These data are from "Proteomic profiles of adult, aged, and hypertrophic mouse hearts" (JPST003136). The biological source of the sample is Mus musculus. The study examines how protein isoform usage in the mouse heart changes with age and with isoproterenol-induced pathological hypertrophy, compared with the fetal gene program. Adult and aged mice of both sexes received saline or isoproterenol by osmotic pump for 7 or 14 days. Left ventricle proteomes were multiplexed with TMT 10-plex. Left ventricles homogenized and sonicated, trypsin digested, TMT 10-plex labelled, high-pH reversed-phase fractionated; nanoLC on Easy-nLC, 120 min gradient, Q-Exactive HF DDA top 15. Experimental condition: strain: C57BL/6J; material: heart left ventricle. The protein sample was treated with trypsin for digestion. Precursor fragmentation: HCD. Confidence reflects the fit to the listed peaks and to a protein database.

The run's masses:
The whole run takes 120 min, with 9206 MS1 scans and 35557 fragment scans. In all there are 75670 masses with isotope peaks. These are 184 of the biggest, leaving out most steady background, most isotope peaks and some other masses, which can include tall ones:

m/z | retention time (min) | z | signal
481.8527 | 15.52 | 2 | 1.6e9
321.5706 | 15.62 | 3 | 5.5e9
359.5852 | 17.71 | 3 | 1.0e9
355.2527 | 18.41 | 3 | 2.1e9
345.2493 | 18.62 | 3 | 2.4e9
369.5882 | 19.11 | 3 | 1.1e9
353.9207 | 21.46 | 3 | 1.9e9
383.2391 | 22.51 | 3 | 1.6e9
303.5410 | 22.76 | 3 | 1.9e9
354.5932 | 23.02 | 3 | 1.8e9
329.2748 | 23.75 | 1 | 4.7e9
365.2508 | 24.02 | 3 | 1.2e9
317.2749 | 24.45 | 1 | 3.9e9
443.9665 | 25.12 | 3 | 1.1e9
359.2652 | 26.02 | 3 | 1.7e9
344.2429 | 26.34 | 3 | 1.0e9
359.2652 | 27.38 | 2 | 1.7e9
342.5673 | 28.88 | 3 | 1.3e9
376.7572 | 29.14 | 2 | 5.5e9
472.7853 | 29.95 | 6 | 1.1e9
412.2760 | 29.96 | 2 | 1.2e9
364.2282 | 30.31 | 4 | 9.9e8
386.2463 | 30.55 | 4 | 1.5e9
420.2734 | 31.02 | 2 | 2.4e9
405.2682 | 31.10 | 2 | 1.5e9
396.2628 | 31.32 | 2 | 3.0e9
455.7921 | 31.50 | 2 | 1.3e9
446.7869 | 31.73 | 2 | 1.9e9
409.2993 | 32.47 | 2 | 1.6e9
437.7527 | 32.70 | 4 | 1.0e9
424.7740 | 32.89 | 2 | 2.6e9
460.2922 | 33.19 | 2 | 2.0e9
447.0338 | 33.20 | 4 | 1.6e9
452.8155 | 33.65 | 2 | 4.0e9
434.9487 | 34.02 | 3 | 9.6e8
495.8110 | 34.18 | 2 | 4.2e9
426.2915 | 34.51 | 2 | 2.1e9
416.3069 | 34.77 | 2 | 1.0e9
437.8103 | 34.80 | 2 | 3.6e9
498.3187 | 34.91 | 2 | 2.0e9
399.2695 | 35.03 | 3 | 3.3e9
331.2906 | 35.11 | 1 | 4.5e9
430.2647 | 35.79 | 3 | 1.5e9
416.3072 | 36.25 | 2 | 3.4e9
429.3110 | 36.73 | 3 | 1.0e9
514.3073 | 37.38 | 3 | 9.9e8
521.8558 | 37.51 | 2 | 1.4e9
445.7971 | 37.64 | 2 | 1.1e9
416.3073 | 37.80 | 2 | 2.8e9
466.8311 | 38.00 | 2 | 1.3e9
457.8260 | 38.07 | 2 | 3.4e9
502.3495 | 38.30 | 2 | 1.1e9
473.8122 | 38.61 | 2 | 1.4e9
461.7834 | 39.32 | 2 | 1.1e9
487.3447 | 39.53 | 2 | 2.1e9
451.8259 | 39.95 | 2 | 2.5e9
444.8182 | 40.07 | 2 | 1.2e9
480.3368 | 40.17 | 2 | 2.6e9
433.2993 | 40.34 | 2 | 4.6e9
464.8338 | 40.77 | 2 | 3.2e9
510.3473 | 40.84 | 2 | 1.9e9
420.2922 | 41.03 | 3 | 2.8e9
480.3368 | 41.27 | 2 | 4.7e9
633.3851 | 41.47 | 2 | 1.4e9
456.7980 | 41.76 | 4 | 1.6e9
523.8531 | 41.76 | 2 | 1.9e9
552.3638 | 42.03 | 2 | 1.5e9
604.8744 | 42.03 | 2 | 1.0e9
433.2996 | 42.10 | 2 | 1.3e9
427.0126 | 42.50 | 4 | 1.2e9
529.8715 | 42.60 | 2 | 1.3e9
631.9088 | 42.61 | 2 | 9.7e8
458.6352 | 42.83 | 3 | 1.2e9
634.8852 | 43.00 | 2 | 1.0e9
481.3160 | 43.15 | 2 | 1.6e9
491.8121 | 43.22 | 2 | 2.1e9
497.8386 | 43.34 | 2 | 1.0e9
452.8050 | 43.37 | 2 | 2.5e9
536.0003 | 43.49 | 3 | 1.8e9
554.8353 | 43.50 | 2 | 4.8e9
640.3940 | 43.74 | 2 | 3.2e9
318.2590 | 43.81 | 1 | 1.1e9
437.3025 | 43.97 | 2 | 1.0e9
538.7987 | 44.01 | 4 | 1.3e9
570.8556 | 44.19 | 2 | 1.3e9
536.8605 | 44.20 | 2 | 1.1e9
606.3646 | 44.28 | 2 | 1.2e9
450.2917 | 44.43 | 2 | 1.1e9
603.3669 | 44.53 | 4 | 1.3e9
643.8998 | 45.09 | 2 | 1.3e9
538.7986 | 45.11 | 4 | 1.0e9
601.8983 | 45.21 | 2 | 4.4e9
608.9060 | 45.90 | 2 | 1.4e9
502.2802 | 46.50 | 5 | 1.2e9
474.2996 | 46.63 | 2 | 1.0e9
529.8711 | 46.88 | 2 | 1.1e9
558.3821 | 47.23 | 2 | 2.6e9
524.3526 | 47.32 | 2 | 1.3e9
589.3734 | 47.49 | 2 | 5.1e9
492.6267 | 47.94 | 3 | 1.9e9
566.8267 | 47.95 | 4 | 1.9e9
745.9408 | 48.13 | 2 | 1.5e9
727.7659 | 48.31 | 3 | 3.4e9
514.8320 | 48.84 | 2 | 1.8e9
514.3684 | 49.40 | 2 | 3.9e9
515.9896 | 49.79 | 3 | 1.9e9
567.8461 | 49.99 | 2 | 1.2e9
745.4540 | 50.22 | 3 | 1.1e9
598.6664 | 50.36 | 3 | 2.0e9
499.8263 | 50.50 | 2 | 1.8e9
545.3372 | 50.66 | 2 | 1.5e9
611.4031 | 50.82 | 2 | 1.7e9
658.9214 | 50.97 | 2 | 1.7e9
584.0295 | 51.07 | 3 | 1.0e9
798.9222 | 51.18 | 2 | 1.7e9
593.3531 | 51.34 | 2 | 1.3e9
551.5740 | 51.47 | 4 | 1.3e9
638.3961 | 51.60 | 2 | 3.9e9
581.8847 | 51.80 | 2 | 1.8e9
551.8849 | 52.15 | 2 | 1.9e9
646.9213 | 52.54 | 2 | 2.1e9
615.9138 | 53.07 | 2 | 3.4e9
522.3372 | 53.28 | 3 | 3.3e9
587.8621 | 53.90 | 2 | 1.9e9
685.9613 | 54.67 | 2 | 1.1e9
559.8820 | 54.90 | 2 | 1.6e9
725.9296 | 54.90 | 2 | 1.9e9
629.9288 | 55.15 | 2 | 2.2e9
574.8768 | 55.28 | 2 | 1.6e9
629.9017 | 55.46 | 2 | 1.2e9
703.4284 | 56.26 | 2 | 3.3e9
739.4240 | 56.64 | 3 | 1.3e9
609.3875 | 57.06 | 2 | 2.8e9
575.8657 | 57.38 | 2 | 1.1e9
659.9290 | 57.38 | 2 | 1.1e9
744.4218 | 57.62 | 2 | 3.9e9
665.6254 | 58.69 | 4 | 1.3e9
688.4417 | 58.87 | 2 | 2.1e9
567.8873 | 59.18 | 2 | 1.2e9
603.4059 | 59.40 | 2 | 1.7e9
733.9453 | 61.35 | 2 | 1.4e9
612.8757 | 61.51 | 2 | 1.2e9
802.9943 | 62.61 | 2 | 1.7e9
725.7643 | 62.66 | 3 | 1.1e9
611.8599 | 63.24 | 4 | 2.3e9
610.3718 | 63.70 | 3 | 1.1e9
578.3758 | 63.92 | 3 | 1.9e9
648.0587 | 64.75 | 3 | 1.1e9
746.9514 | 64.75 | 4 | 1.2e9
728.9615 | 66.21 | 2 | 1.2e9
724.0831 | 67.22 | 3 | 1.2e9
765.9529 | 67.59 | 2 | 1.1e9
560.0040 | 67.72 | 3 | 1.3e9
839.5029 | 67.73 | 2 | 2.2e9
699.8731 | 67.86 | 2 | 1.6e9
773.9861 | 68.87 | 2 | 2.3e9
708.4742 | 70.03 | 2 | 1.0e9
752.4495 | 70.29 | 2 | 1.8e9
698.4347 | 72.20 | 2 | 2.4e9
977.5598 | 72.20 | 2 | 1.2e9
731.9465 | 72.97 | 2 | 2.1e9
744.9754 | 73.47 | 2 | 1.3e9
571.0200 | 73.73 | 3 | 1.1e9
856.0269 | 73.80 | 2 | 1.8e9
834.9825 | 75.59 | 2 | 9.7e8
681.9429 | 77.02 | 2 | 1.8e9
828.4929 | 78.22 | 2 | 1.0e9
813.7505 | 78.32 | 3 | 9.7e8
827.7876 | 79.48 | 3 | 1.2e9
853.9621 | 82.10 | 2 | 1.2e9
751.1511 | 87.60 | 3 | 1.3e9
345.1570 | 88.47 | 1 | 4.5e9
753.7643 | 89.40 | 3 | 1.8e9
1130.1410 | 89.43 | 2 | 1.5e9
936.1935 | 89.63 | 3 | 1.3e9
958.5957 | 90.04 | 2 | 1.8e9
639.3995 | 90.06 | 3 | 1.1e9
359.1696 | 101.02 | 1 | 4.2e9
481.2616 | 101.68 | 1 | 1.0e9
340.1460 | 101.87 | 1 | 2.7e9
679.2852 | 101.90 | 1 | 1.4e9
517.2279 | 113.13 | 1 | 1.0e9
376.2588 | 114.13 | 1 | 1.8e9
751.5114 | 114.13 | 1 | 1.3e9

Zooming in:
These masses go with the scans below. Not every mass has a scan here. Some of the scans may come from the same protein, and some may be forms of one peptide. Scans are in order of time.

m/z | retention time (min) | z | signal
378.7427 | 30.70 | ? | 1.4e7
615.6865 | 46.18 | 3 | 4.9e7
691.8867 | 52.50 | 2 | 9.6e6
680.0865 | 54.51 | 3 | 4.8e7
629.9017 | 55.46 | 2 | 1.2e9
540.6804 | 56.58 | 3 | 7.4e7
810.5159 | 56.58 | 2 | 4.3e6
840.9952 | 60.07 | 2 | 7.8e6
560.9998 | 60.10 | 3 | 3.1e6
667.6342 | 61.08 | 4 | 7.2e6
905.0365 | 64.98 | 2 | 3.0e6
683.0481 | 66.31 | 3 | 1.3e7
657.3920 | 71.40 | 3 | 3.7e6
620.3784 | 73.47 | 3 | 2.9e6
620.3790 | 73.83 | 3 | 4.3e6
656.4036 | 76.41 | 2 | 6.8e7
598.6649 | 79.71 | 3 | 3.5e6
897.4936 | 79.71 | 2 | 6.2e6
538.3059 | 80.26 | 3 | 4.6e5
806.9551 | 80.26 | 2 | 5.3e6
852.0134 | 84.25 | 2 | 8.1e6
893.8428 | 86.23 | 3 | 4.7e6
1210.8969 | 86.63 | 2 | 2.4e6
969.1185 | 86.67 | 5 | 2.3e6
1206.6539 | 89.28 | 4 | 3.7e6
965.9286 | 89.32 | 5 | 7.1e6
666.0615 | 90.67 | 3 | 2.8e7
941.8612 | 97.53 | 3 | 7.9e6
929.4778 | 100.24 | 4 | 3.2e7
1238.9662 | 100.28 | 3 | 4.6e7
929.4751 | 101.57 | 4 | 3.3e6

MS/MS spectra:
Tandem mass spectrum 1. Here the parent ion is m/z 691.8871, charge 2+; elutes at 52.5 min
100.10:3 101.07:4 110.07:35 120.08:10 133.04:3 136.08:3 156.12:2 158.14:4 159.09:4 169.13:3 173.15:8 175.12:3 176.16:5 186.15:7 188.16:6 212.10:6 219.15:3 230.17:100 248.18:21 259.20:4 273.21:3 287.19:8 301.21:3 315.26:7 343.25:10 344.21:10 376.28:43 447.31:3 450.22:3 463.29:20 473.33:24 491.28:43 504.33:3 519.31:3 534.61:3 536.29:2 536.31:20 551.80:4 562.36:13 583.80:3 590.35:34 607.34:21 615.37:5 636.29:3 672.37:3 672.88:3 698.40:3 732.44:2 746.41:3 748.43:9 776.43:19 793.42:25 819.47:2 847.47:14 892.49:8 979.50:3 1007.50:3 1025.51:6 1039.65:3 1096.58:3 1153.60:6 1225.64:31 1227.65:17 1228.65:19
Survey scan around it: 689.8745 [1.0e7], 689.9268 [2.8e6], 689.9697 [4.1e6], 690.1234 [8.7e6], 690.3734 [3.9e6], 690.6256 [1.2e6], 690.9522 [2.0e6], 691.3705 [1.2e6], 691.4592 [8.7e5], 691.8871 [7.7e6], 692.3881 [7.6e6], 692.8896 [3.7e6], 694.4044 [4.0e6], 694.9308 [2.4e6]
Peak annotations: 376.28 is y1, 536.31 is y2, 607.34 is y3, 793.42 is y4, 892.49 is y5, 1096.58 is y7, 287.19 is b1, 344.21 is b2, 491.28 is b3, 590.35 is b4, 776.43 is b5, 847.47 is b6, 1007.50 is b7, 259.20 is a1, 463.29 is a3, 562.36 is a4, 748.43 is a5, 819.47 is a6, 979.50 is a7, 120.08 is imm F, 133.04 is imm C(cam), 159.09 is imm W, 230.17 is tag ion
Possible peptides:
1. (+229.16)-GGFVWAC(+57.02)K(+229.16) (confidence 0.99)

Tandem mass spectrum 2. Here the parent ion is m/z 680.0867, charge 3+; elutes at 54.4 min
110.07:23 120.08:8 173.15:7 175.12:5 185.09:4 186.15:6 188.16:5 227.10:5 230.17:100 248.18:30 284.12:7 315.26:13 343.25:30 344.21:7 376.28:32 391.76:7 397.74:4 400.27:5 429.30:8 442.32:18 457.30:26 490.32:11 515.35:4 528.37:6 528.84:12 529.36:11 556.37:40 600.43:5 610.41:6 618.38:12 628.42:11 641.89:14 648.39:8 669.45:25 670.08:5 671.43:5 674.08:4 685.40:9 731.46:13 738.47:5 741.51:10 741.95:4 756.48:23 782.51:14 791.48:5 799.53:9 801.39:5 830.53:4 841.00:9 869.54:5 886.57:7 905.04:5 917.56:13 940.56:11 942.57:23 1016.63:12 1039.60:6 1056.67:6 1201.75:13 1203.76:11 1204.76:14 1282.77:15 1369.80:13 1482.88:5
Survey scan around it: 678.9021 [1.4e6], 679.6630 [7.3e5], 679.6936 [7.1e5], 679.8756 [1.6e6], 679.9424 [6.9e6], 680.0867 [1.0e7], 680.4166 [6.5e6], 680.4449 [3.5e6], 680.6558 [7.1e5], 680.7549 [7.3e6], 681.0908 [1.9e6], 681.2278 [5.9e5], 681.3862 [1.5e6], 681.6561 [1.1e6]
Peak annotations: 376.28 is y1, 799.53 is y5, 400.27 is y5(2+), 886.57 is y6, 1056.67 is y8, 528.84 is y8(2+), 1282.77 is y10, 641.89 is y10(2+), 1369.80 is y11, 685.40 is y11(2+), 1482.88 is y12, 741.95 is y12(2+), 791.48 is y13(2+), 344.21 is b2, 457.30 is b3, 556.37 is b4, 669.45 is b5, 756.48 is b6, 1039.60 is b9, 515.35 is y2-17, 782.51 is y5-17, 391.76 is y5-17(2+), 869.54 is y6-17, 738.47 is b6-18, 429.30 is a3, 528.37 is a4, 674.08 is p-18(3+), 284.12 is internal-PEG, 230.17 is tag ion
Possible peptides:
1. (+229.16)-GGLVISPEGLSPAVRK(+229.16) (confidence 0.99)
Apparently also in the isolation window: (+229.16)-LVSVLQNK(+229.16), charge 2, m/z 679.94; its peaks: 442.32 is b2, 490.32 is y2, 529.36 is b3, 618.38 is y3, 628.42 is b4, 731.46 is y4, 741.51 is b5, 830.53 is y5, 917.56 is y6, 1016.63 is y7

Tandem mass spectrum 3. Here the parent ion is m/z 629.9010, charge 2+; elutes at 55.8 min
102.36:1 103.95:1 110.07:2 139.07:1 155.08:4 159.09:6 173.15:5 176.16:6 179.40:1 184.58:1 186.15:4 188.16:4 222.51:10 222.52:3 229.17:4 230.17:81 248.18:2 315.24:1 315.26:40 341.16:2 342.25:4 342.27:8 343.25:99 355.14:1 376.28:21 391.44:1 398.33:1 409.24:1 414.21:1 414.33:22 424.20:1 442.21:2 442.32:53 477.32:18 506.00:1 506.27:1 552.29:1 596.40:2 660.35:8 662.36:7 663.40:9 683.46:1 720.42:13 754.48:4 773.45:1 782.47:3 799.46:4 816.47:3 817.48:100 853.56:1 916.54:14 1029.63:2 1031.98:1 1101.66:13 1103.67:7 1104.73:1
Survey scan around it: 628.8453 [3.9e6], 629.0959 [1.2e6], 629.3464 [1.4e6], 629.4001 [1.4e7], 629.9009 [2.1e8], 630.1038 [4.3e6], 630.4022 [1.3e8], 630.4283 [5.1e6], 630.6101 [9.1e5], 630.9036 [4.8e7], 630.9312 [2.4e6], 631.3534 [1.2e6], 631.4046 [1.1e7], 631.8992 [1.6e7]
Peak annotations: 376.28 is y1, 477.32 is y2, 663.40 is y3, 720.42 is y4, 817.48 is y5, 409.24 is y5(2+), 916.54 is y6, 343.25 is b1, 442.32 is b2, 596.40 is b4, 782.47 is b5, 799.46 is y5-18, 315.26 is a1, 414.33 is a2, 754.48 is a5, 155.08 is internal-PG, 341.16 is internal-PGW, 442.21 is internal-PGWT, 159.09 is imm W, 230.17 is tag ion
Possible peptides:
1. (+229.16)-LVPGWTK(+229.16) (confidence 0.99)

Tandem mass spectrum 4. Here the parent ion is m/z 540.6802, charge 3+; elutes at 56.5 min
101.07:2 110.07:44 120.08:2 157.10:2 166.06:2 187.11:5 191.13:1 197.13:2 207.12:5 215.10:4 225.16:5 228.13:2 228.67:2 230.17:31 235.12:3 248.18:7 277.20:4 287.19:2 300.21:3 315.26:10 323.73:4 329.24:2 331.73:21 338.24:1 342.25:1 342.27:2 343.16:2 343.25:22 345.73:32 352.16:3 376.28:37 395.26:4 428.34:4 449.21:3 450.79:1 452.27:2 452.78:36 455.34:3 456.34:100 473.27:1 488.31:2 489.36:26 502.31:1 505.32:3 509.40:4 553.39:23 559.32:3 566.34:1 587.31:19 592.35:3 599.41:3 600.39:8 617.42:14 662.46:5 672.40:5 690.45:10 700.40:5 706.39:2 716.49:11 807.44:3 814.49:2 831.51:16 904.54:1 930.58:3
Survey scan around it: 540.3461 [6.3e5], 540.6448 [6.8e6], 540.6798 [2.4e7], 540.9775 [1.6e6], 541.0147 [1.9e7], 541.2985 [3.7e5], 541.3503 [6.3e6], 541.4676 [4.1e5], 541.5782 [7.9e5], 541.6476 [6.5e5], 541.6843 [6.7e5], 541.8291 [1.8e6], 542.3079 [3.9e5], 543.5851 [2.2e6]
Peak annotations: 376.28 is y1, 489.36 is y2, 617.42 is y3, 716.49 is y4, 831.51 is y5, 930.58 is y6, 343.25 is b1, 456.34 is b2, 553.39 is b3, 690.45 is b4, 345.73 is b4(2+), 395.26 is b5(2+), 904.54 is b6, 452.78 is b6(2+), 502.31 is b7(2+), 566.34 is b8(2+), 599.41 is y3-18, 600.39 is y3-17, 814.49 is y5-17, 315.26 is a1, 428.34 is a2, 662.46 is a4, 187.11 is internal-VD-28, 207.12 is internal-PH-28, 215.10 is internal-VD, 228.13 is internal-VQ, 235.12 is internal-PH, 343.16 is internal-DVQ, 352.16 is internal-HVD, 449.21 is internal-PHVD, 101.07 is imm Q, 110.07 is imm H, 230.17 is tag ion
Possible peptides:
1. (+229.16)-ILPHVDVQLK(+229.16) (confidence 0.99)

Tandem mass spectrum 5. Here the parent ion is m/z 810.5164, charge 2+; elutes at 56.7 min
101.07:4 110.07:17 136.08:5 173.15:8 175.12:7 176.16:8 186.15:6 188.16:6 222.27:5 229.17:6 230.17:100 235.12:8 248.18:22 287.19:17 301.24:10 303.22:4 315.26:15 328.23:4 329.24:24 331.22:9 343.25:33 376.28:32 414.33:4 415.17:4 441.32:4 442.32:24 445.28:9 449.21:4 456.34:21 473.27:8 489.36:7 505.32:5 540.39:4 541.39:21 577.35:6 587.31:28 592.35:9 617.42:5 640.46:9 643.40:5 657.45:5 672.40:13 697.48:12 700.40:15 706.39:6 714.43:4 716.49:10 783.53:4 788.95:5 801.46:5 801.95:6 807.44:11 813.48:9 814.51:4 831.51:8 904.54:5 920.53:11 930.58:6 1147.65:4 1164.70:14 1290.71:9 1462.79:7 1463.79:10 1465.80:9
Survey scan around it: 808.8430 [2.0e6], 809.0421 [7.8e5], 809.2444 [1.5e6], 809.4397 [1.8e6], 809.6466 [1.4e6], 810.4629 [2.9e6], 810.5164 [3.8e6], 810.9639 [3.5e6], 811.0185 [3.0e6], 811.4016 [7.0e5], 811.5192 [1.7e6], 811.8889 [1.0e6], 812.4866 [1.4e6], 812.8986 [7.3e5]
Same neutral mass as scan 4, in a different charge state and at about the same time. The peaks in common include scan 4's b2, b6, y1, y2, y3, y4, y5 and y6.
Peak annotations: 376.28 is y1, 489.36 is y2, 617.42 is y3, 716.49 is y4, 831.51 is y5, 930.58 is y6, 1164.70 is y8, 343.25 is b1, 456.34 is b2, 904.54 is b6, 315.26 is a1, 449.21 is internal-PHVD, 101.07 is imm Q, 110.07 is imm H, 230.17 is tag ion
Possible peptides:
1. (+229.16)-ILPHVDVQLK(+229.16) (confidence 0.99)

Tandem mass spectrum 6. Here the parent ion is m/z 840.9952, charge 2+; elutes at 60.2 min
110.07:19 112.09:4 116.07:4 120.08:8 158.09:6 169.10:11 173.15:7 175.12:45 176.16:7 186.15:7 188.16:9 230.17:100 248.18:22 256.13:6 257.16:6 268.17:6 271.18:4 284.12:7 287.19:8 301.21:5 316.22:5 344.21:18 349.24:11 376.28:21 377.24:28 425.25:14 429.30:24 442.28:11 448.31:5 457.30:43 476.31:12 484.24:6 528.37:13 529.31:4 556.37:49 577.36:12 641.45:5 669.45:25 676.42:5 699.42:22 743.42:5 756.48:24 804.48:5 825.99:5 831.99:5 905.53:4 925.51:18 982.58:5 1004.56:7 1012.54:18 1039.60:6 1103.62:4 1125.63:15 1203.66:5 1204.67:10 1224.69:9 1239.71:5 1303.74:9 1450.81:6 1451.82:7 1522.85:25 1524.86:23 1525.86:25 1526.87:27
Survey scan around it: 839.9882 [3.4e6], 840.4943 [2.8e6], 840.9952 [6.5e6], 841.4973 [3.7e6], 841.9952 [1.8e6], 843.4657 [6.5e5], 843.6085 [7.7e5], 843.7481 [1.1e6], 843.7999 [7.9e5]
Relative to scan 2, this peptide measures about 357.26 Da lighter. Recurring here: that scan's b2, b3, b4, b5, b6 and b9. Moved by the same mass: scan 2's y5 to 442.28 (y4 here), y6 to 529.31 (y5 here), y8 to 699.42 (y7 here), y10 to 925.51 (y9 here), y11 to 1012.54 (y10 here).
Peak annotations: 175.12 is y1, 442.28 is y4, 529.31 is y5, 699.42 is y7, 925.51 is y9, 1012.54 is y10, 1125.63 is y11, 1224.69 is y12, 287.19 is b1, 344.21 is b2, 457.30 is b3, 556.37 is b4, 669.45 is b5, 756.48 is b6, 982.58 is b8, 1039.60 is b9, 1239.71 is b11, 158.09 is y1-17, 257.16 is y2-17, 425.25 is y4-17, 316.22 is a2, 429.30 is a3, 528.37 is a4, 641.45 is a5, 831.99 is p-18(2+), 169.10 is internal-PA, 256.13 is internal-SPA, 268.17 is internal-PAV, 284.12 is internal-PEG, 484.24 is internal-PEGLS, 112.09 is imm R-17, 230.17 is tag ion
Possible peptides:
1. (+229.16)-GGLVISPEGLSPAVR (confidence 0.99)
Apparently also in the isolation window: (+229.16)-FVTVQTISGTGALR, charge 2, m/z 839.99; its peaks: 476.31 is b2, 577.36 is b3, 676.42 is b4, 804.48 is b5, 905.53 is b6, 1203.66 is y12

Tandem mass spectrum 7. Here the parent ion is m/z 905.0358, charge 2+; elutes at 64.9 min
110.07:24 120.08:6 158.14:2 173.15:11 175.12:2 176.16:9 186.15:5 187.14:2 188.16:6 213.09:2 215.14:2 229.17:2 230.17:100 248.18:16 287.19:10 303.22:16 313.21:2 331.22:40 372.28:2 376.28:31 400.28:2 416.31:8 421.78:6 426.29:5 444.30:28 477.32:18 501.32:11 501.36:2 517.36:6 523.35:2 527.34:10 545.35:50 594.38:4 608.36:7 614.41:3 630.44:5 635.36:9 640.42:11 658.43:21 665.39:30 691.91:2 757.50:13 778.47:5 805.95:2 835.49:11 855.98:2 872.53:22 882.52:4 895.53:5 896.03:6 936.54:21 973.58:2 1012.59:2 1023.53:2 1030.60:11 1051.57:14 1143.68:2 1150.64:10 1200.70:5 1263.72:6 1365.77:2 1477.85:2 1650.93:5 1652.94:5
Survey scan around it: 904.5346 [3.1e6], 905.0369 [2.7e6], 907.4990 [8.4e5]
Peak annotations: nothing assigned
Possible peptides: none found

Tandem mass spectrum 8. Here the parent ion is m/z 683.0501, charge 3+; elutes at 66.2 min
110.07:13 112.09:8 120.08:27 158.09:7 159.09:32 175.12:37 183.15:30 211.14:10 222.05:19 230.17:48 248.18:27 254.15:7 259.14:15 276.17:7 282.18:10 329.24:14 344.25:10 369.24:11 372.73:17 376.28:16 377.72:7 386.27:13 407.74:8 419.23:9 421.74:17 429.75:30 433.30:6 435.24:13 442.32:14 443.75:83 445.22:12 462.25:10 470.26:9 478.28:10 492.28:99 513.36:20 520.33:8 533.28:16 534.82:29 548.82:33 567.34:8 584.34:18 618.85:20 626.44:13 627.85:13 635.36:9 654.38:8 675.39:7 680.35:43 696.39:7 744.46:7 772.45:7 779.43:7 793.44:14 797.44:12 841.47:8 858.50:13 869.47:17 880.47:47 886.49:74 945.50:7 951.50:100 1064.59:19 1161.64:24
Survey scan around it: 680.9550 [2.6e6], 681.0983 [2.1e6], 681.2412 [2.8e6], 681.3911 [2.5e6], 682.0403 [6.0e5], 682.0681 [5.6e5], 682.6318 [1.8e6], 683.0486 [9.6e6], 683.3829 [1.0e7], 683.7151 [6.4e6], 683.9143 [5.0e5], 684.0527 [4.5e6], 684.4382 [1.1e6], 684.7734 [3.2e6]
Peak annotations: 175.12 is y1, 276.17 is y2, 462.25 is y3, 533.28 is y4, 680.35 is y5, 793.44 is y6, 880.47 is y7, 951.50 is y8, 1064.59 is y9, 1161.64 is y10, 386.27 is b1, 772.45 is b5, 886.49 is b6, 443.75 is b6(2+), 492.28 is b7(2+), 548.82 is b8(2+), 584.34 is b9(2+), 627.85 is b10(2+), 158.09 is y1-17, 259.14 is y2-17, 445.22 is y3-17, 567.34 is b3-17, 654.38 is b4-17, 377.72 is b5-18(2+), 869.47 is b6-17, 435.24 is b6-17(2+), 618.85 is b10-18(2+), 675.39 is b11-18(2+), 744.46 is a5, 858.50 is a6, 183.15 is internal-PI-28, 211.14 is internal-PI, 282.18 is internal-PIA, 419.23 is internal-ASIF, 112.09 is imm R-17, 120.08 is imm F, 159.09 is imm W, 230.17 is tag ion
Possible peptides:
1. (+229.16)-RPTSTNPIASIFAWTR (confidence 0.99)

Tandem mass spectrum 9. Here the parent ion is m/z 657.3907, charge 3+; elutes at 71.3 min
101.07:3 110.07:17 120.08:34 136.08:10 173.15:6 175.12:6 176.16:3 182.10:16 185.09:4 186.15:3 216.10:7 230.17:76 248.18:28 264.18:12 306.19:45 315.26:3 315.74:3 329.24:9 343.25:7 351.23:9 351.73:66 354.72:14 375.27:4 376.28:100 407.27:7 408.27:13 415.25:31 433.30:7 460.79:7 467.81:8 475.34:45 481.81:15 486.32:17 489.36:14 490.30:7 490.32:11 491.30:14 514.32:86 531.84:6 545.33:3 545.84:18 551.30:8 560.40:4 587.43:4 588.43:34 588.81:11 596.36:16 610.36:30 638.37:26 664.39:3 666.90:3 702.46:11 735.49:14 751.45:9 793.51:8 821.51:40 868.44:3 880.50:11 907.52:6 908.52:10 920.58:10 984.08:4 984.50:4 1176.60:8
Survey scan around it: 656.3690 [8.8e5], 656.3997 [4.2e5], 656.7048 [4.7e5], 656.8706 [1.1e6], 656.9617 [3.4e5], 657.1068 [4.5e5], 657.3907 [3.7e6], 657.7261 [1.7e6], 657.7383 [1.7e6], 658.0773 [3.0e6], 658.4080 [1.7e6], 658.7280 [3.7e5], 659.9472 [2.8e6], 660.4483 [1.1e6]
Peak annotations: 376.28 is y1, 491.30 is y2, 638.37 is y3, 751.45 is y4, 880.50 is y5, 587.43 is b1, 702.46 is b2, 351.73 is b2(2+), 408.27 is b3(2+), 481.81 is b4(2+), 545.84 is b5(2+), 610.36 is b6(2+), 666.90 is b7(2+), 101.07 is imm Q, 120.08 is imm F, 230.17 is tag ion
Possible peptides:
1. (+229.16)-K(+229.16)DIFQEIFDK(+229.16) (confidence 0.99)

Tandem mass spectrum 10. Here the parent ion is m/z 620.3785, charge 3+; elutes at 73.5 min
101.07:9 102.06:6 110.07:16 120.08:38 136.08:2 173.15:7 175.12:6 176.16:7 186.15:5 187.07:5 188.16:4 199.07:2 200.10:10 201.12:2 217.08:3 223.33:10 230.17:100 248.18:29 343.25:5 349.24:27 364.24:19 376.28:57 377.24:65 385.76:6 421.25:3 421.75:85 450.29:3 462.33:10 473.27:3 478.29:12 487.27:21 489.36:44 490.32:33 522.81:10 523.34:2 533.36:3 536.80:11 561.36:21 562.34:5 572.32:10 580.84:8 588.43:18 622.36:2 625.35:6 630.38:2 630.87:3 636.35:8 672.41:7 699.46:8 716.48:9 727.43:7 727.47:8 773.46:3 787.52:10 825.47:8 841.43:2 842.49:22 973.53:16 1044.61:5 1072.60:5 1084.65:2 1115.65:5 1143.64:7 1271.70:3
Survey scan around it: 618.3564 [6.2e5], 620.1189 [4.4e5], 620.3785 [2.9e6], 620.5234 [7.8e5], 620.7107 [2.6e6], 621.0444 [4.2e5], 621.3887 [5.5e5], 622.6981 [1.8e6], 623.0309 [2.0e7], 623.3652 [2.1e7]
Peak annotations: 376.28 is y1, 489.36 is y2, 588.43 is y3, 716.48 is y4, 787.52 is y5, 727.47 is b4, 364.24 is b4(2+), 842.49 is b5, 421.75 is b5(2+), 973.53 is b6, 487.27 is b6(2+), 1072.60 is b7, 536.80 is b7(2+), 1143.64 is b8, 572.32 is b8(2+), 1271.70 is b9, 636.35 is b9(2+), 699.46 is y4-17, 825.47 is b5-17, 1044.61 is a7, 1115.65 is a8, 200.10 is internal-AQ, 101.07 is imm Q, 230.17 is tag ion
Possible peptides:
1. (+229.16)-RLIDDMVAQVLK(+229.16) (confidence 0.99)

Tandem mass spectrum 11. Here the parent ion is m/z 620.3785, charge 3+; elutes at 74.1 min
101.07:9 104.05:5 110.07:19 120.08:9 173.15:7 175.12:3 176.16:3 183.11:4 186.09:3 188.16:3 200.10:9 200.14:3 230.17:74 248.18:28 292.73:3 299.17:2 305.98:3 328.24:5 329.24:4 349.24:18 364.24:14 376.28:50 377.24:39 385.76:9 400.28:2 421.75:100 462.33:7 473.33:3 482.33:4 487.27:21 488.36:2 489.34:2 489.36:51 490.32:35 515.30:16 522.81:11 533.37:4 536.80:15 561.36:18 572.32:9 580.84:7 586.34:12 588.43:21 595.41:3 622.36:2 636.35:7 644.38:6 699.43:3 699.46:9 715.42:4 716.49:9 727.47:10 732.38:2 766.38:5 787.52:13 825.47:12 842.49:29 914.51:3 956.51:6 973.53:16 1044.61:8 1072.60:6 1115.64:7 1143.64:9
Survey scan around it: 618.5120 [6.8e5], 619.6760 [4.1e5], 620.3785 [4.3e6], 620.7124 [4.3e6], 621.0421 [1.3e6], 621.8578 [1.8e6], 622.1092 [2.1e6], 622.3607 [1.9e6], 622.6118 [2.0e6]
The same precursor as scan 10. Recurring here: scan 10's b8, b8(2+), b9(2+), y1, y2, y3, y4 and y5.
Peak annotations: 376.28 is y1, 489.36 is y2, 588.43 is y3, 716.49 is y4, 787.52 is y5, 727.47 is b4, 364.24 is b4(2+), 842.49 is b5, 421.75 is b5(2+), 973.53 is b6, 487.27 is b6(2+), 1072.60 is b7, 536.80 is b7(2+), 1143.64 is b8, 572.32 is b8(2+), 636.35 is b9(2+), 699.46 is y4-17, 1115.64 is y8-17, 482.33 is b2-17, 595.41 is b3-17, 825.47 is b5-17, 956.51 is b6-17, 1044.61 is a7, 200.10 is internal-AQ, 299.17 is internal-VAQ, 101.07 is imm Q, 104.05 is imm M, 230.17 is tag ion
Possible peptides:
1. (+229.16)-RLIDDMVAQVLK(+229.16) (confidence 0.99)

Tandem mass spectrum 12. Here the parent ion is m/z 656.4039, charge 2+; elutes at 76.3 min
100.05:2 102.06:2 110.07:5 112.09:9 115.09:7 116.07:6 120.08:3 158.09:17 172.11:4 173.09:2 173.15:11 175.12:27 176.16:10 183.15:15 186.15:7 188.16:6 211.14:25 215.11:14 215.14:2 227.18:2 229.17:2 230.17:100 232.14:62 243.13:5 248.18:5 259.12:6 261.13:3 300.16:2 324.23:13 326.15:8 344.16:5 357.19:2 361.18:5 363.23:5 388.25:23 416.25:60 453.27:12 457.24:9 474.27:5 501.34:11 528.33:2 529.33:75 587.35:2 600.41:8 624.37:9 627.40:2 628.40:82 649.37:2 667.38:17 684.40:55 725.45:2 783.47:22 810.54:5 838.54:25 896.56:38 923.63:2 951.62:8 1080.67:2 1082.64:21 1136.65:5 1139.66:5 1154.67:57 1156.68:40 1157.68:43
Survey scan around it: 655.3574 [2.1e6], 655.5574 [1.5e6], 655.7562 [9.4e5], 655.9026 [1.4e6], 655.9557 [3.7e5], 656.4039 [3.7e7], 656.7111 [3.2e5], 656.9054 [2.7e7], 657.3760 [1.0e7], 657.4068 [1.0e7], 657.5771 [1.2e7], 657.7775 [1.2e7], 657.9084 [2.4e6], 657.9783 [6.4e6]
Peak annotations: 175.12 is y1, 232.14 is y2, 361.18 is y3, 474.27 is y4, 587.35 is y5, 684.40 is y6, 783.47 is y7, 896.56 is y8, 416.25 is b1, 529.33 is b2, 628.40 is b3, 725.45 is b4, 838.54 is b5, 951.62 is b6, 1080.67 is b7, 158.09 is y1-17, 215.11 is y2-17, 344.16 is y3-17, 457.24 is y4-17, 667.38 is y6-17, 388.25 is a1, 501.34 is a2, 600.41 is a3, 810.54 is a5, 923.63 is a6, 183.15 is internal-PL-28, 211.14 is internal-PL, 215.14 is internal-LE-28, 227.18 is internal-LL, 243.13 is internal-LE, 300.16 is internal-LEG, 324.23 is internal-PLL, 453.27 is internal-PLLE, 102.06 is imm E, 112.09 is imm R-17, 230.17 is tag ion
Possible peptides:
1. (+229.16)-WLVPLLEGR (confidence 0.99)

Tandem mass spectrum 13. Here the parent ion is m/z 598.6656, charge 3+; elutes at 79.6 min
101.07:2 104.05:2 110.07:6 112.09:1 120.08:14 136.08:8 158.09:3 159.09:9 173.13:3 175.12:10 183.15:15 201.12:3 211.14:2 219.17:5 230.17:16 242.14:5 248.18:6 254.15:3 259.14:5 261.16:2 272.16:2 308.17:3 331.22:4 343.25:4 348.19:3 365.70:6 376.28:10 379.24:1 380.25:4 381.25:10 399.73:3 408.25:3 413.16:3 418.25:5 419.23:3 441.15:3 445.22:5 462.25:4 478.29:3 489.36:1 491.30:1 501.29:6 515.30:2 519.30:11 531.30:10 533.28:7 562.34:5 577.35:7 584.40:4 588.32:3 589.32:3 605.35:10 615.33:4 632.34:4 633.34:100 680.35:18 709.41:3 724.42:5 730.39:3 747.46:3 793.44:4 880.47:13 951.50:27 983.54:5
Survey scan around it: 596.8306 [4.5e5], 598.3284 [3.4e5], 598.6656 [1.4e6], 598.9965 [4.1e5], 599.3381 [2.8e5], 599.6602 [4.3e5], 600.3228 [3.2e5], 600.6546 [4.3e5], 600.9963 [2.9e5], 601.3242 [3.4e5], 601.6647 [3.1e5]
Relative to scan 8, this peptide measures about 253.15 Da lighter. The peaks in common include that scan's y1, y3, y4, y5, y6, y7 and y8. Moved by the same mass: that scan's b5 to 519.30 (b3 here), b6 to 633.34 (b4 here).
Peak annotations: 175.12 is y1, 462.25 is y3, 533.28 is y4, 680.35 is y5, 793.44 is y6, 880.47 is y7, 951.50 is y8, 331.22 is b1, 418.25 is b2, 519.30 is b3, 633.34 is b4, 730.39 is b5, 158.09 is y1-17, 259.14 is y2-17, 445.22 is y3-17, 501.29 is b3-18, 615.33 is b4-18, 983.54 is b8-18, 491.30 is a3, 605.35 is a4, 173.13 is internal-SI-28, 183.15 is internal-PI-28, 201.12 is internal-SI, 211.14 is internal-PI, 254.15 is internal-IAS-18, 261.16 is internal-IF, 272.16 is internal-IAS, 348.19 is internal-SIF, 419.23 is internal-ASIF, 112.09 is imm R-17, 120.08 is imm F, 159.09 is imm W, 230.17 is tag ion
Possible peptides:
1. (+229.16)-TSTNPIASIFAWTR (confidence 0.99)

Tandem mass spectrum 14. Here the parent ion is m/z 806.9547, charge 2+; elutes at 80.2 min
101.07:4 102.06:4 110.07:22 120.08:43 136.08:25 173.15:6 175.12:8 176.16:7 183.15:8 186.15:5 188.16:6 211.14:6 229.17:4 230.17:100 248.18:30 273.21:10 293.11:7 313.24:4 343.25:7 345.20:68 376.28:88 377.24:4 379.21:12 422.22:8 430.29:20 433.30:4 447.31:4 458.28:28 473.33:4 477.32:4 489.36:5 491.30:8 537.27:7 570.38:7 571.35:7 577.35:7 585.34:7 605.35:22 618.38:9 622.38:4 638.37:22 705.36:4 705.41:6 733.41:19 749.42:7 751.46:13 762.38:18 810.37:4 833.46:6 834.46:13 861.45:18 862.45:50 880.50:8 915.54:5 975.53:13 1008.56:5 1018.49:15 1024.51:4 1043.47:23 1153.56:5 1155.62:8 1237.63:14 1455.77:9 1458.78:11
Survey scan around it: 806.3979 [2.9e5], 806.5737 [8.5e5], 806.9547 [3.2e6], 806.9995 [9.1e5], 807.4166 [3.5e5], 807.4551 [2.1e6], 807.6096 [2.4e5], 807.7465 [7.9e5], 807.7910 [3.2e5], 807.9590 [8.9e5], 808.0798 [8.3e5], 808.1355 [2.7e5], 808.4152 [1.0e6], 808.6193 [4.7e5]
Relative to scan 9, this peptide measures about 357.26 Da lighter. The peaks in common include scan 9's y1, y2, y3, y4 and y5. Moved by the same mass: that scan's b2 to 345.20 (b1 here).
Peak annotations: 376.28 is y1, 491.30 is y2, 638.37 is y3, 751.46 is y4, 880.50 is y5, 1008.56 is y6, 1155.62 is y7, 345.20 is b1, 458.28 is b2, 605.35 is b3, 733.41 is b4, 862.45 is b5, 975.53 is b6, 1237.63 is b8, 430.29 is a2, 577.35 is a3, 705.41 is a4, 834.46 is a5, 101.07 is imm Q, 102.06 is imm E, 120.08 is imm F, 230.17 is tag ion
Possible peptides:
1. (+229.16)-DIFQEIFDK(+229.16) (confidence 0.99)

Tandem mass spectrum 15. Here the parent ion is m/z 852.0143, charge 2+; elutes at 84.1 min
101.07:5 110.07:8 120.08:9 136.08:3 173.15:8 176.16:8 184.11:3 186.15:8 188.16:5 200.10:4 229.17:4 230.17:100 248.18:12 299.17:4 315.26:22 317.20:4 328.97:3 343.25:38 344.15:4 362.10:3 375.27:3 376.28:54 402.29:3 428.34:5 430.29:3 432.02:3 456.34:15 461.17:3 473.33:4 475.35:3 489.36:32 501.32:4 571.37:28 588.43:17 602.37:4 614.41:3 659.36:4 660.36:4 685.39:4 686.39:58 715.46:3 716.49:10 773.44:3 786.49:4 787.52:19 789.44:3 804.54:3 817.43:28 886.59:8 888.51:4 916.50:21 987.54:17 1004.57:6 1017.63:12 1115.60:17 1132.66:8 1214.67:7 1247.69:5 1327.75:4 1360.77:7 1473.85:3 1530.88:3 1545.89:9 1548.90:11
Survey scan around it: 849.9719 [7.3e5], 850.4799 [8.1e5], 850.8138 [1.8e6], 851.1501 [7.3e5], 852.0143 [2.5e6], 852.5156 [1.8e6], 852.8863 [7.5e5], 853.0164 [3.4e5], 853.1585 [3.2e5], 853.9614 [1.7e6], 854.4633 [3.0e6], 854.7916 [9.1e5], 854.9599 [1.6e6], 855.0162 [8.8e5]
Against scan 10, this peptide measures about 156.10 Da lighter. Shared peaks include that scan's y1, y2, y3, y4 and y5. Moved by the same mass: that scan's b4 to 571.37 (b3 here), b5 to 686.39 (b4 here), b6 to 817.43 (b5 here), b7 to 916.50 (b6 here), b8 to 987.54 (b7 here).
Peak annotations: 376.28 is y1, 489.36 is y2, 588.43 is y3, 716.49 is y4, 787.52 is y5, 886.59 is y6, 1017.63 is y7, 1132.66 is y8, 1247.69 is y9, 1360.77 is y10, 343.25 is b1, 456.34 is b2, 571.37 is b3, 686.39 is b4, 817.43 is b5, 916.50 is b6, 987.54 is b7, 1115.60 is b8, 1214.67 is b9, 1327.75 is b10, 315.26 is a1, 428.34 is a2, 789.44 is a5, 888.51 is a6, 200.10 is internal-AQ, 299.17 is internal-VAQ, 344.15 is internal-IDD, 362.10 is internal-DDM, 461.17 is internal-DDMV, 101.07 is imm Q, 230.17 is tag ion
Possible peptides:
1. (+229.16)-LIDDMVAQVLK(+229.16) (confidence 0.99)

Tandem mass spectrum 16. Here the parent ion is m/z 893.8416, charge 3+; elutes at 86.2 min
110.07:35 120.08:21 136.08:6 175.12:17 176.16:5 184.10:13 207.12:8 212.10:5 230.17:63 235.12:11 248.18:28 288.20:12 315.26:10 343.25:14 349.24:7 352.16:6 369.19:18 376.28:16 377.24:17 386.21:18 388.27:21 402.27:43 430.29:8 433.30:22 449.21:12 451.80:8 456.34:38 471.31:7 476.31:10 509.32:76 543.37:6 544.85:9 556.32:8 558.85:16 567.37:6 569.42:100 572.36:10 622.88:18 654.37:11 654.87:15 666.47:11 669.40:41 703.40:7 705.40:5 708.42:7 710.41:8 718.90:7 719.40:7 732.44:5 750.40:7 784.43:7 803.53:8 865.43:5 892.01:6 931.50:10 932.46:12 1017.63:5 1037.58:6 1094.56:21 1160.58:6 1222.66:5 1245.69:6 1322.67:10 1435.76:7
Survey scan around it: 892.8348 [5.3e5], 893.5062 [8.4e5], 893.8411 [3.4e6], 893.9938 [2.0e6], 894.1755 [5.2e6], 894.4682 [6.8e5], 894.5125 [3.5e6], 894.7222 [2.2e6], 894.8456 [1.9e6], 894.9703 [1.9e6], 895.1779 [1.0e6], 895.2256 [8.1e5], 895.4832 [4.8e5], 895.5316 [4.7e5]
Relative to scan 4, the neutral mass is about 1059.48 Da heavier. Recurring here: that scan's b1 and b2. Shifted by that mass: scan 4's y1 to 1435.76 (y11 here).
Peak annotations: 175.12 is y1, 386.21 is y3, 556.32 is y5, 669.40 is y6, 784.43 is y7, 931.50 is y8, 1094.56 is y9, 1322.67 is y10, 1435.76 is y11, 343.25 is b1, 456.34 is b2, 569.42 is b3, 666.47 is b4, 803.53 is b5, 402.27 is b5(2+), 451.80 is b6(2+), 1017.63 is b7, 509.32 is b7(2+), 558.85 is b8(2+), 622.88 is b9(2+), 369.19 is y3-17, 315.26 is a1, 207.12 is internal-PH-28, 212.10 is internal-PN, 235.12 is internal-PH, 352.16 is internal-HVD, 449.21 is internal-PHVD, 110.07 is imm H, 120.08 is imm F, 136.08 is imm Y, 230.17 is tag ion
Possible peptides:
1. (+229.16)-LILPHVDVQLK(+100.02)YFDLGLPNR (confidence 0.90)

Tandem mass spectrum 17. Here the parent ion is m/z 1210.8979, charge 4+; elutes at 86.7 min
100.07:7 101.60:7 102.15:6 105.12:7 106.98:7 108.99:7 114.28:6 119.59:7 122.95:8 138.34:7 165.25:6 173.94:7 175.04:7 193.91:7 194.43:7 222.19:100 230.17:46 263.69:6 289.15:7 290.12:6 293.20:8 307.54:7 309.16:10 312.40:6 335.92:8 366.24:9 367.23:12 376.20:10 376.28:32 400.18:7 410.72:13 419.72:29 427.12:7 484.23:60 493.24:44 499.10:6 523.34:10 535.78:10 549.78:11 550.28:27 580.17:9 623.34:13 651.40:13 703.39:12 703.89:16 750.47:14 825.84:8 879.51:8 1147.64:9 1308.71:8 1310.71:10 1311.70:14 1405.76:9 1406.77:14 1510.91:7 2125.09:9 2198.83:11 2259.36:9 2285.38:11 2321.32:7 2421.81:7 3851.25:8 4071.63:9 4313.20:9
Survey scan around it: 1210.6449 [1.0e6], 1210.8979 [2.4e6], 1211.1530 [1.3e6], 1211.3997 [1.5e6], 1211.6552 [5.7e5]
Peak annotations: 376.28 is y1, 523.34 is y2, 651.40 is y3, 750.47 is y4, 879.51 is y5, 1308.71 is y10, 1405.76 is y11, 703.39 is y11(2+), 367.23 is b1, 623.34 is b3, 376.20 is b4(2+), 419.72 is b5(2+), 493.24 is b6(2+), 549.78 is b7(2+), 1310.71 is b9, 410.72 is b5-18(2+), 484.23 is b6-18(2+), 1147.64 is b8-64, 309.16 is internal-PPGG, 230.17 is tag ion, 550.28 is b7(2+) 13C, 703.89 is y11(2+) 13C, 1311.70 is b9 13C, 1406.77 is y11 13C
Possible peptides:
1. (+229.16)-HQQQSM(+15.99)LLVPMDSPGITVIRPLSVFGLEDPPGGFAEVQFK(+229.16) as its M+1 isotope (confidence 0.90)

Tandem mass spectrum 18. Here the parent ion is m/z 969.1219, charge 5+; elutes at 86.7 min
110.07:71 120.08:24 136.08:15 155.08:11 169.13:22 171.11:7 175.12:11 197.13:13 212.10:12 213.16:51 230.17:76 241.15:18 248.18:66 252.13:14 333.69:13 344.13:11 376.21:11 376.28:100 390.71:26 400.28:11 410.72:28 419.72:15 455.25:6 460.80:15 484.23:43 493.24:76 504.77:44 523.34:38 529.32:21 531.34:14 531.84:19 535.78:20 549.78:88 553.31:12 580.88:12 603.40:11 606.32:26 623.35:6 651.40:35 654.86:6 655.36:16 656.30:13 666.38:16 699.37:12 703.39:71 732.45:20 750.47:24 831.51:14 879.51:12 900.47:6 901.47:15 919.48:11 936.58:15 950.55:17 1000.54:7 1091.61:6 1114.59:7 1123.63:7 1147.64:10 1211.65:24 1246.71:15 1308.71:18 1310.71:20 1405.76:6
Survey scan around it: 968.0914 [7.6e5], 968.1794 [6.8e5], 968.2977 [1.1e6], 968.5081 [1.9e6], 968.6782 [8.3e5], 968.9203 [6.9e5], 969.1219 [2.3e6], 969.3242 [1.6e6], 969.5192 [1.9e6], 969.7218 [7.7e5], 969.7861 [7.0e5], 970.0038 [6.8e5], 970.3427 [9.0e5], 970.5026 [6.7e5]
Peak annotations: 376.28 is y1, 523.34 is y2, 651.40 is y3, 750.47 is y4, 879.51 is y5, 950.55 is y6, 1308.71 is y10, 654.86 is y10(2+), 1405.76 is y11, 703.39 is y11(2+), 623.35 is b3, 376.21 is b4(2+), 419.72 is b5(2+), 493.24 is b6(2+), 549.78 is b7(2+), 606.32 is b8(2+), 1310.71 is b9, 901.47 is y15-18(2+), 410.72 is b5-18(2+), 484.23 is b6-18(2+), 1147.64 is b8-64, 1246.71 is b9-64, 155.08 is internal-PG, 169.13 is internal-VP-28, 171.11 is internal-GI, 197.13 is internal-VP, 212.10 is internal-PGG, 213.16 is internal-LV, 252.13 is internal-PPG, 344.13 is internal-PMD, 110.07 is imm H, 120.08 is imm F, 230.17 is tag ion, 655.36 is y10(2+) 13C
Possible peptides:
1. (+229.16)-HQQQSM(+15.99)LLVPMDSPGITVIRPLSVFGLEDPPGGFAEVQFK(+229.16) as its M+2 isotope (confidence 0.90)

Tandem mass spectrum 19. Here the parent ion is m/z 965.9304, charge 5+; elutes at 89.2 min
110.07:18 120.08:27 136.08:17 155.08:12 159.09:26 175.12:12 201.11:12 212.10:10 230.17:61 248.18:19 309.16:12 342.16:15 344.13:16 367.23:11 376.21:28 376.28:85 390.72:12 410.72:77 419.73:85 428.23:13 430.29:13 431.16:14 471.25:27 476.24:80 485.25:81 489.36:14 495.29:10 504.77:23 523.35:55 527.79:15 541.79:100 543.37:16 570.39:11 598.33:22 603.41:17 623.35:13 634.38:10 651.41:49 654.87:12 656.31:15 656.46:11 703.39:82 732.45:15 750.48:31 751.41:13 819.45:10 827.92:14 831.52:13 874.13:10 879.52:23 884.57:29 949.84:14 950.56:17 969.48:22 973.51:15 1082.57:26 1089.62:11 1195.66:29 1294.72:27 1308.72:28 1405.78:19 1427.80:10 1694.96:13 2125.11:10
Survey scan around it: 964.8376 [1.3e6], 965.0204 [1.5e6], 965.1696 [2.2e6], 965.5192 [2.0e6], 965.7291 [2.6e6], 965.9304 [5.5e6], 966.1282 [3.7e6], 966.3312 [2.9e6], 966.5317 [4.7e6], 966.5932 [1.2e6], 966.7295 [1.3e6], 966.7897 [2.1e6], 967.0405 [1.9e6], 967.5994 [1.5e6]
Peak annotations: 376.28 is y1, 523.35 is y2, 651.41 is y3, 750.48 is y4, 879.52 is y5, 950.56 is y6, 1308.72 is y10, 654.87 is y10(2+), 1405.78 is y11, 703.39 is y11(2+), 367.23 is b1, 495.29 is b2, 623.35 is b3, 751.41 is b4, 376.21 is b4(2+), 419.73 is b5(2+), 969.48 is b6, 485.25 is b6(2+), 1082.57 is b7, 541.79 is b7(2+), 1195.66 is b8, 598.33 is b8(2+), 1294.72 is b9, 634.38 is y3-17, 410.72 is b5-18(2+), 476.24 is b6-18(2+), 155.08 is internal-PG, 212.10 is internal-PGG, 309.16 is internal-PPGG, 344.13 is internal-PMD, 431.16 is internal-PMDS, 110.07 is imm H, 120.08 is imm F, 230.17 is tag ion
Possible peptides:
1. (+229.16)-HQQQSMLLVPMDSPGITVIRPLSVFGLEDPPGGFAEVQFK(+229.16) as its M+2 isotope (confidence 0.90)

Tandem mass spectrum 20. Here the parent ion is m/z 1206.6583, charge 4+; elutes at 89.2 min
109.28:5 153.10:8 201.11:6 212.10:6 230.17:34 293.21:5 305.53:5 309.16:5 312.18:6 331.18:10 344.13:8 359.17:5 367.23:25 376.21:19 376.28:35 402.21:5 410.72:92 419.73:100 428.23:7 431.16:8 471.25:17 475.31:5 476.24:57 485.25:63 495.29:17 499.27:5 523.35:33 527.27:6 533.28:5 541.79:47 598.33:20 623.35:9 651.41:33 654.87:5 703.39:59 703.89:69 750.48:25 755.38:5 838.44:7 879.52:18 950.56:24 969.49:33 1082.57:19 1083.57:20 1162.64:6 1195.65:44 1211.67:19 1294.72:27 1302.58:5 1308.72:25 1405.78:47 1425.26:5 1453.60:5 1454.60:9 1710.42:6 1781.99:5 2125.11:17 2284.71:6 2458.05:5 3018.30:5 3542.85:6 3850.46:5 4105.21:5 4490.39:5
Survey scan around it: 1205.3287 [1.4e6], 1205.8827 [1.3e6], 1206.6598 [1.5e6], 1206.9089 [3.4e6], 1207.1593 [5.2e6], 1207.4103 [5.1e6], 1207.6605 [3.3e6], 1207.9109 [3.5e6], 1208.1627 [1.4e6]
Peak annotations: 376.28 is y1, 523.35 is y2, 651.41 is y3, 750.48 is y4, 879.52 is y5, 950.56 is y6, 1211.67 is y9, 1308.72 is y10, 654.87 is y10(2+), 1405.78 is y11, 703.39 is y11(2+), 367.23 is b1, 495.29 is b2, 623.35 is b3, 312.18 is b3(2+), 376.21 is b4(2+), 838.44 is b5, 419.73 is b5(2+), 969.49 is b6, 485.25 is b6(2+), 1082.57 is b7, 541.79 is b7(2+), 1195.65 is b8, 598.33 is b8(2+), 1294.72 is b9, 410.72 is b5-18(2+), 476.24 is b6-18(2+), 533.28 is b7-17(2+), 212.10 is internal-PGG, 309.16 is internal-PPGG, 344.13 is internal-PMD, 359.17 is internal-PGGF, 431.16 is internal-PMDS, 527.27 is internal-PPGGFA, 230.17 is tag ion, 703.89 is y11(2+) 13C, 1083.57 is b7 13C
Possible peptides:
1. (+229.16)-HQQQSMLLVPMDSPGITVIRPLSVFGLEDPPGGFAEVQFK(+229.16) (confidence 0.90)

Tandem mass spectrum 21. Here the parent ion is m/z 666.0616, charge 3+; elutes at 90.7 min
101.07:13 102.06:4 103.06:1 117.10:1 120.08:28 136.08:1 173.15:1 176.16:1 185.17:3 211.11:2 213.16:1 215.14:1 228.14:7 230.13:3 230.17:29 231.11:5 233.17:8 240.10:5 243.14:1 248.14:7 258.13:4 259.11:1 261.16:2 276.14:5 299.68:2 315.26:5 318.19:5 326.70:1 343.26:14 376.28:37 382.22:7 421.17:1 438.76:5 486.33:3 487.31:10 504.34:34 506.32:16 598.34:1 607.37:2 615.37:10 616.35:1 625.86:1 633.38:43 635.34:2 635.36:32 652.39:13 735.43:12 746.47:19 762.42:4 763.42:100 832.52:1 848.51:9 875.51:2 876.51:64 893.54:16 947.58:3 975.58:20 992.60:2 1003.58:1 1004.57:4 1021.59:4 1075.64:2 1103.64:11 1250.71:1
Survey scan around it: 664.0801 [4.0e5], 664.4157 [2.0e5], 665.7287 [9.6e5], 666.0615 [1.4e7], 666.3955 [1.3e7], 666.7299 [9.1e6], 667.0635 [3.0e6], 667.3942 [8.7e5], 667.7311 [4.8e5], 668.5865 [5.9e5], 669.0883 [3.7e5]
Peak annotations: 376.28 is y1, 504.34 is y2, 633.38 is y3, 746.47 is y4, 893.54 is y5, 1021.59 is y6, 343.26 is b1, 506.32 is b2, 635.36 is b3, 763.42 is b4, 876.51 is b5, 975.58 is b6, 1103.64 is b7, 1250.71 is b8, 486.33 is y2-18, 487.31 is y2-17, 615.37 is y3-18, 616.35 is y3-17, 438.76 is y5-17(2+), 1003.58 is y6-18, 1004.57 is y6-17, 315.26 is a1, 607.37 is a3, 735.43 is a4, 848.51 is a5, 947.58 is a6, 1075.64 is a7, 185.17 is internal-LV-28, 213.16 is internal-LV, 215.14 is internal-IE-28, 228.14 is internal-VQ, 233.17 is internal-FI-28, 243.14 is internal-IE, 248.14 is internal-QF-28, 261.16 is internal-FI, 276.14 is internal-QF, 421.17 is internal-YEQ, 101.07 is imm Q, 102.06 is imm E, 120.08 is imm F, 136.08 is imm Y, 230.17 is tag ion
Possible peptides:
1. (+229.16)-LYEQLVQFIEQK(+229.16) (confidence 0.90)

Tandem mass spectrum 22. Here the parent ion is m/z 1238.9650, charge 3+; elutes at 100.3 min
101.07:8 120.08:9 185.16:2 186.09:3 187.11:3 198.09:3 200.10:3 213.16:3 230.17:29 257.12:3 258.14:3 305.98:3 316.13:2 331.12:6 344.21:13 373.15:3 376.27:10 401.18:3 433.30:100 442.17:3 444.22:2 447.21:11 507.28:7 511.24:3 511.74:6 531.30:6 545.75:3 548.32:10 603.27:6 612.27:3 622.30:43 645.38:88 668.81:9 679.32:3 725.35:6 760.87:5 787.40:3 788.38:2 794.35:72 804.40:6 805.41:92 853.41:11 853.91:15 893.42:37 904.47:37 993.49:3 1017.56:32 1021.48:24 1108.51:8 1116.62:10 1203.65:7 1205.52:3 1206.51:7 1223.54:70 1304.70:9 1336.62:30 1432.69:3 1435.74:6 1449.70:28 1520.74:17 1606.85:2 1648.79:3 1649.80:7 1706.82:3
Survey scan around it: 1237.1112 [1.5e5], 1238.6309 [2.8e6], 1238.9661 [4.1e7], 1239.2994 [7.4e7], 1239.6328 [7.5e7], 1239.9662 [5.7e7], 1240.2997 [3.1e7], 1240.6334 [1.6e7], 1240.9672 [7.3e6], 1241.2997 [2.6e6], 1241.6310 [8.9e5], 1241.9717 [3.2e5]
Peak annotations: 376.27 is y1, 433.30 is y2, 548.32 is y3, 645.38 is y4, 805.41 is y5, 904.47 is y6, 1017.56 is y7, 1116.62 is y8, 1203.65 is y9, 1304.70 is y10, 1435.74 is y11, 344.21 is b1, 507.28 is b2, 622.30 is b3, 679.32 is b4, 794.35 is b5, 893.42 is b6, 1021.48 is b7, 1108.51 is b8, 1223.54 is b9, 1336.62 is b10, 1449.70 is b11, 1520.74 is b12, 1648.79 is b13, 531.30 is y3-17, 787.40 is y5-18, 788.38 is y5-17, 444.22 is y6-17(2+), 1205.52 is b9-18, 1206.51 is b9-17, 1432.69 is b11-17, 993.49 is a7, 185.16 is internal-VL-28, 186.09 is internal-QG, 187.11 is internal-SV, 200.10 is internal-AQ, 213.16 is internal-VL, 257.12 is internal-AQG, 258.14 is internal-GSL, 331.12 is internal-QSD, 101.07 is imm Q, 120.08 is imm F, 230.17 is tag ion
Possible peptides:
1. (+229.16)-NYDGDVQSDILAQGFGSLGLMTSVLVC(+57.02)PDGK(+229.16) (confidence 0.99)

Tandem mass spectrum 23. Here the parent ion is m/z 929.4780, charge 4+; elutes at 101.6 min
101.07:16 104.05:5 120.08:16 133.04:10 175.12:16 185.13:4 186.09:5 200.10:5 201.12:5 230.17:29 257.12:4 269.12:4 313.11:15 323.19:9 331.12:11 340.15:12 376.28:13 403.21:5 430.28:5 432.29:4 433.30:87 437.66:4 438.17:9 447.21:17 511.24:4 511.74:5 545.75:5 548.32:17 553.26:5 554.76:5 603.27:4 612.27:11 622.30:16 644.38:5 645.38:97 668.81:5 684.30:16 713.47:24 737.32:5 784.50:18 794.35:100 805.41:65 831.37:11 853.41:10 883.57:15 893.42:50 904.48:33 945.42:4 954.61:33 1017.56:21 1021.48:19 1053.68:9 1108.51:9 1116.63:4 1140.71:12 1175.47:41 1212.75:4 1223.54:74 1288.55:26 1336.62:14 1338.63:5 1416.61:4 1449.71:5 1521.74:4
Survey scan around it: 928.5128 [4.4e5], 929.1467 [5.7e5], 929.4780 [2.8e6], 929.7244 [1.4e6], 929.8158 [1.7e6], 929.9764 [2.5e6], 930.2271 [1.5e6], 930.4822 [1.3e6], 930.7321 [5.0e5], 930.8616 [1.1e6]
The same neutral mass as scan 22, at another charge. Recurring here: that scan's y1, y2, y3, y4, y5, y6, y7 and y8.
Peak annotations: 376.28 is y1, 433.30 is y2, 548.32 is y3, 645.38 is y4, 323.19 is y4(2+), 805.41 is y5, 403.21 is y5(2+), 904.48 is y6, 1017.56 is y7, 1116.63 is y8, 622.30 is b3, 794.35 is b5, 893.42 is b6, 1021.48 is b7, 1108.51 is b8, 1223.54 is b9, 1336.62 is b10, 1449.71 is b11, 185.13 is internal-LA, 186.09 is internal-QG, 200.10 is internal-AQ, 201.12 is internal-SL, 257.12 is internal-AQG, 313.11 is internal-QSD-18, 331.12 is internal-QSD, 101.07 is imm Q, 104.05 is imm M, 120.08 is imm F, 133.04 is imm C(cam), 230.17 is tag ion
Possible peptides:
1. (+229.16)-NYDGDVQSDILAQGFGSLGLMTSVLVC(+57.02)PDGK(+229.16) (confidence 0.99)

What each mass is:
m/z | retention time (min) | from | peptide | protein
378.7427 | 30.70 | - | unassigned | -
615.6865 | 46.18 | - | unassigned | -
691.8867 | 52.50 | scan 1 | (+229.16)-GGFVWAC(+57.02)K(+229.16) | Idh2
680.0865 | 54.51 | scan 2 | (+229.16)-GGLVISPEGLSPAVRK(+229.16) | Acad10
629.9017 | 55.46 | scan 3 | (+229.16)-LVPGWTK(+229.16) | Idh2
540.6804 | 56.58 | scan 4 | (+229.16)-ILPHVDVQLK(+229.16) | Idh2
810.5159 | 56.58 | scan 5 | (+229.16)-ILPHVDVQLK(+229.16) | Idh2
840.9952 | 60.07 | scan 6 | (+229.16)-GGLVISPEGLSPAVR | Acad10
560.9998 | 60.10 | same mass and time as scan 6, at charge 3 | (+229.16)-GGLVISPEGLSPAVR | Acad10
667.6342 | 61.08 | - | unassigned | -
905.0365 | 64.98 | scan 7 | unassigned | -
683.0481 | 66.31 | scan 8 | (+229.16)-RPTSTNPIASIFAWTR | Idh2
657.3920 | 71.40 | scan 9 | (+229.16)-K(+229.16)DIFQEIFDK(+229.16) | Idh2
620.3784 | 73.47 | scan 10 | (+229.16)-RLIDDMVAQVLK(+229.16) | Idh2
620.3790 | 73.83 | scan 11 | (+229.16)-RLIDDMVAQVLK(+229.16) | Idh2
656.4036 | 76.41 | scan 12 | (+229.16)-WLVPLLEGR | Acad10
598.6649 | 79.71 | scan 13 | (+229.16)-TSTNPIASIFAWTR | Idh2
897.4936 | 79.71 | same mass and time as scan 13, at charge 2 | (+229.16)-TSTNPIASIFAWTR | Idh2
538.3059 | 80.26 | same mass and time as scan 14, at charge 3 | (+229.16)-DIFQEIFDK(+229.16) | Idh2
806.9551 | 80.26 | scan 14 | (+229.16)-DIFQEIFDK(+229.16) | Idh2
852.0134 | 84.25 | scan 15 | (+229.16)-LIDDMVAQVLK(+229.16) | Idh2
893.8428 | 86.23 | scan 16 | (+229.16)-LILPHVDVQLK(+100.02)YFDLGLPNR | Idh2
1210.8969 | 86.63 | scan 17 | (+229.16)-HQQQSM(+15.99)LLVPMDSPGITVIRPLSVFGLEDPPGGFAEVQFK(+229.16) as its M+1 isotope | a variant or close relative of Acad10
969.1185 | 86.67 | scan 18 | (+229.16)-HQQQSM(+15.99)LLVPMDSPGITVIRPLSVFGLEDPPGGFAEVQFK(+229.16) as its M+2 isotope | a variant or close relative of Acad10
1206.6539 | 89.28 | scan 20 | (+229.16)-HQQQSMLLVPMDSPGITVIRPLSVFGLEDPPGGFAEVQFK(+229.16) | a variant or close relative of Acad10
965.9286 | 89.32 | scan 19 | (+229.16)-HQQQSMLLVPMDSPGITVIRPLSVFGLEDPPGGFAEVQFK(+229.16) as its M+2 isotope | a variant or close relative of Acad10
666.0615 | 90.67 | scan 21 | (+229.16)-LYEQLVQFIEQK(+229.16) | Acad10
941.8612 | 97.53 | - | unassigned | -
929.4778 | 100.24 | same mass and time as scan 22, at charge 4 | (+229.16)-NYDGDVQSDILAQGFGSLGLMTSVLVC(+57.02)PDGK(+229.16) | Idh2
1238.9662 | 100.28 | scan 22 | (+229.16)-NYDGDVQSDILAQGFGSLGLMTSVLVC(+57.02)PDGK(+229.16) | Idh2
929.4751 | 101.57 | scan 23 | (+229.16)-NYDGDVQSDILAQGFGSLGLMTSVLVC(+57.02)PDGK(+229.16) | Idh2

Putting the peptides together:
- Scans 1, 3, 4, 5, 8, 9, 10, 11, 13, 14, 15, 16, 22 and 23: 11 peptides of Isocitrate dehydrogenase [NADP], mitochondrial (Idh2, P54071). These scans cover residues 70-89, 160-166, 263-272, 288-299, 302-340 and 362-377 of its 452 residues.
- Scans 2, 6, 12, 17, 18, 19, 20 and 21: 5 peptides of Acyl-CoA dehydrogenase family member 10 (Acad10, Q8K370) or of its close relatives.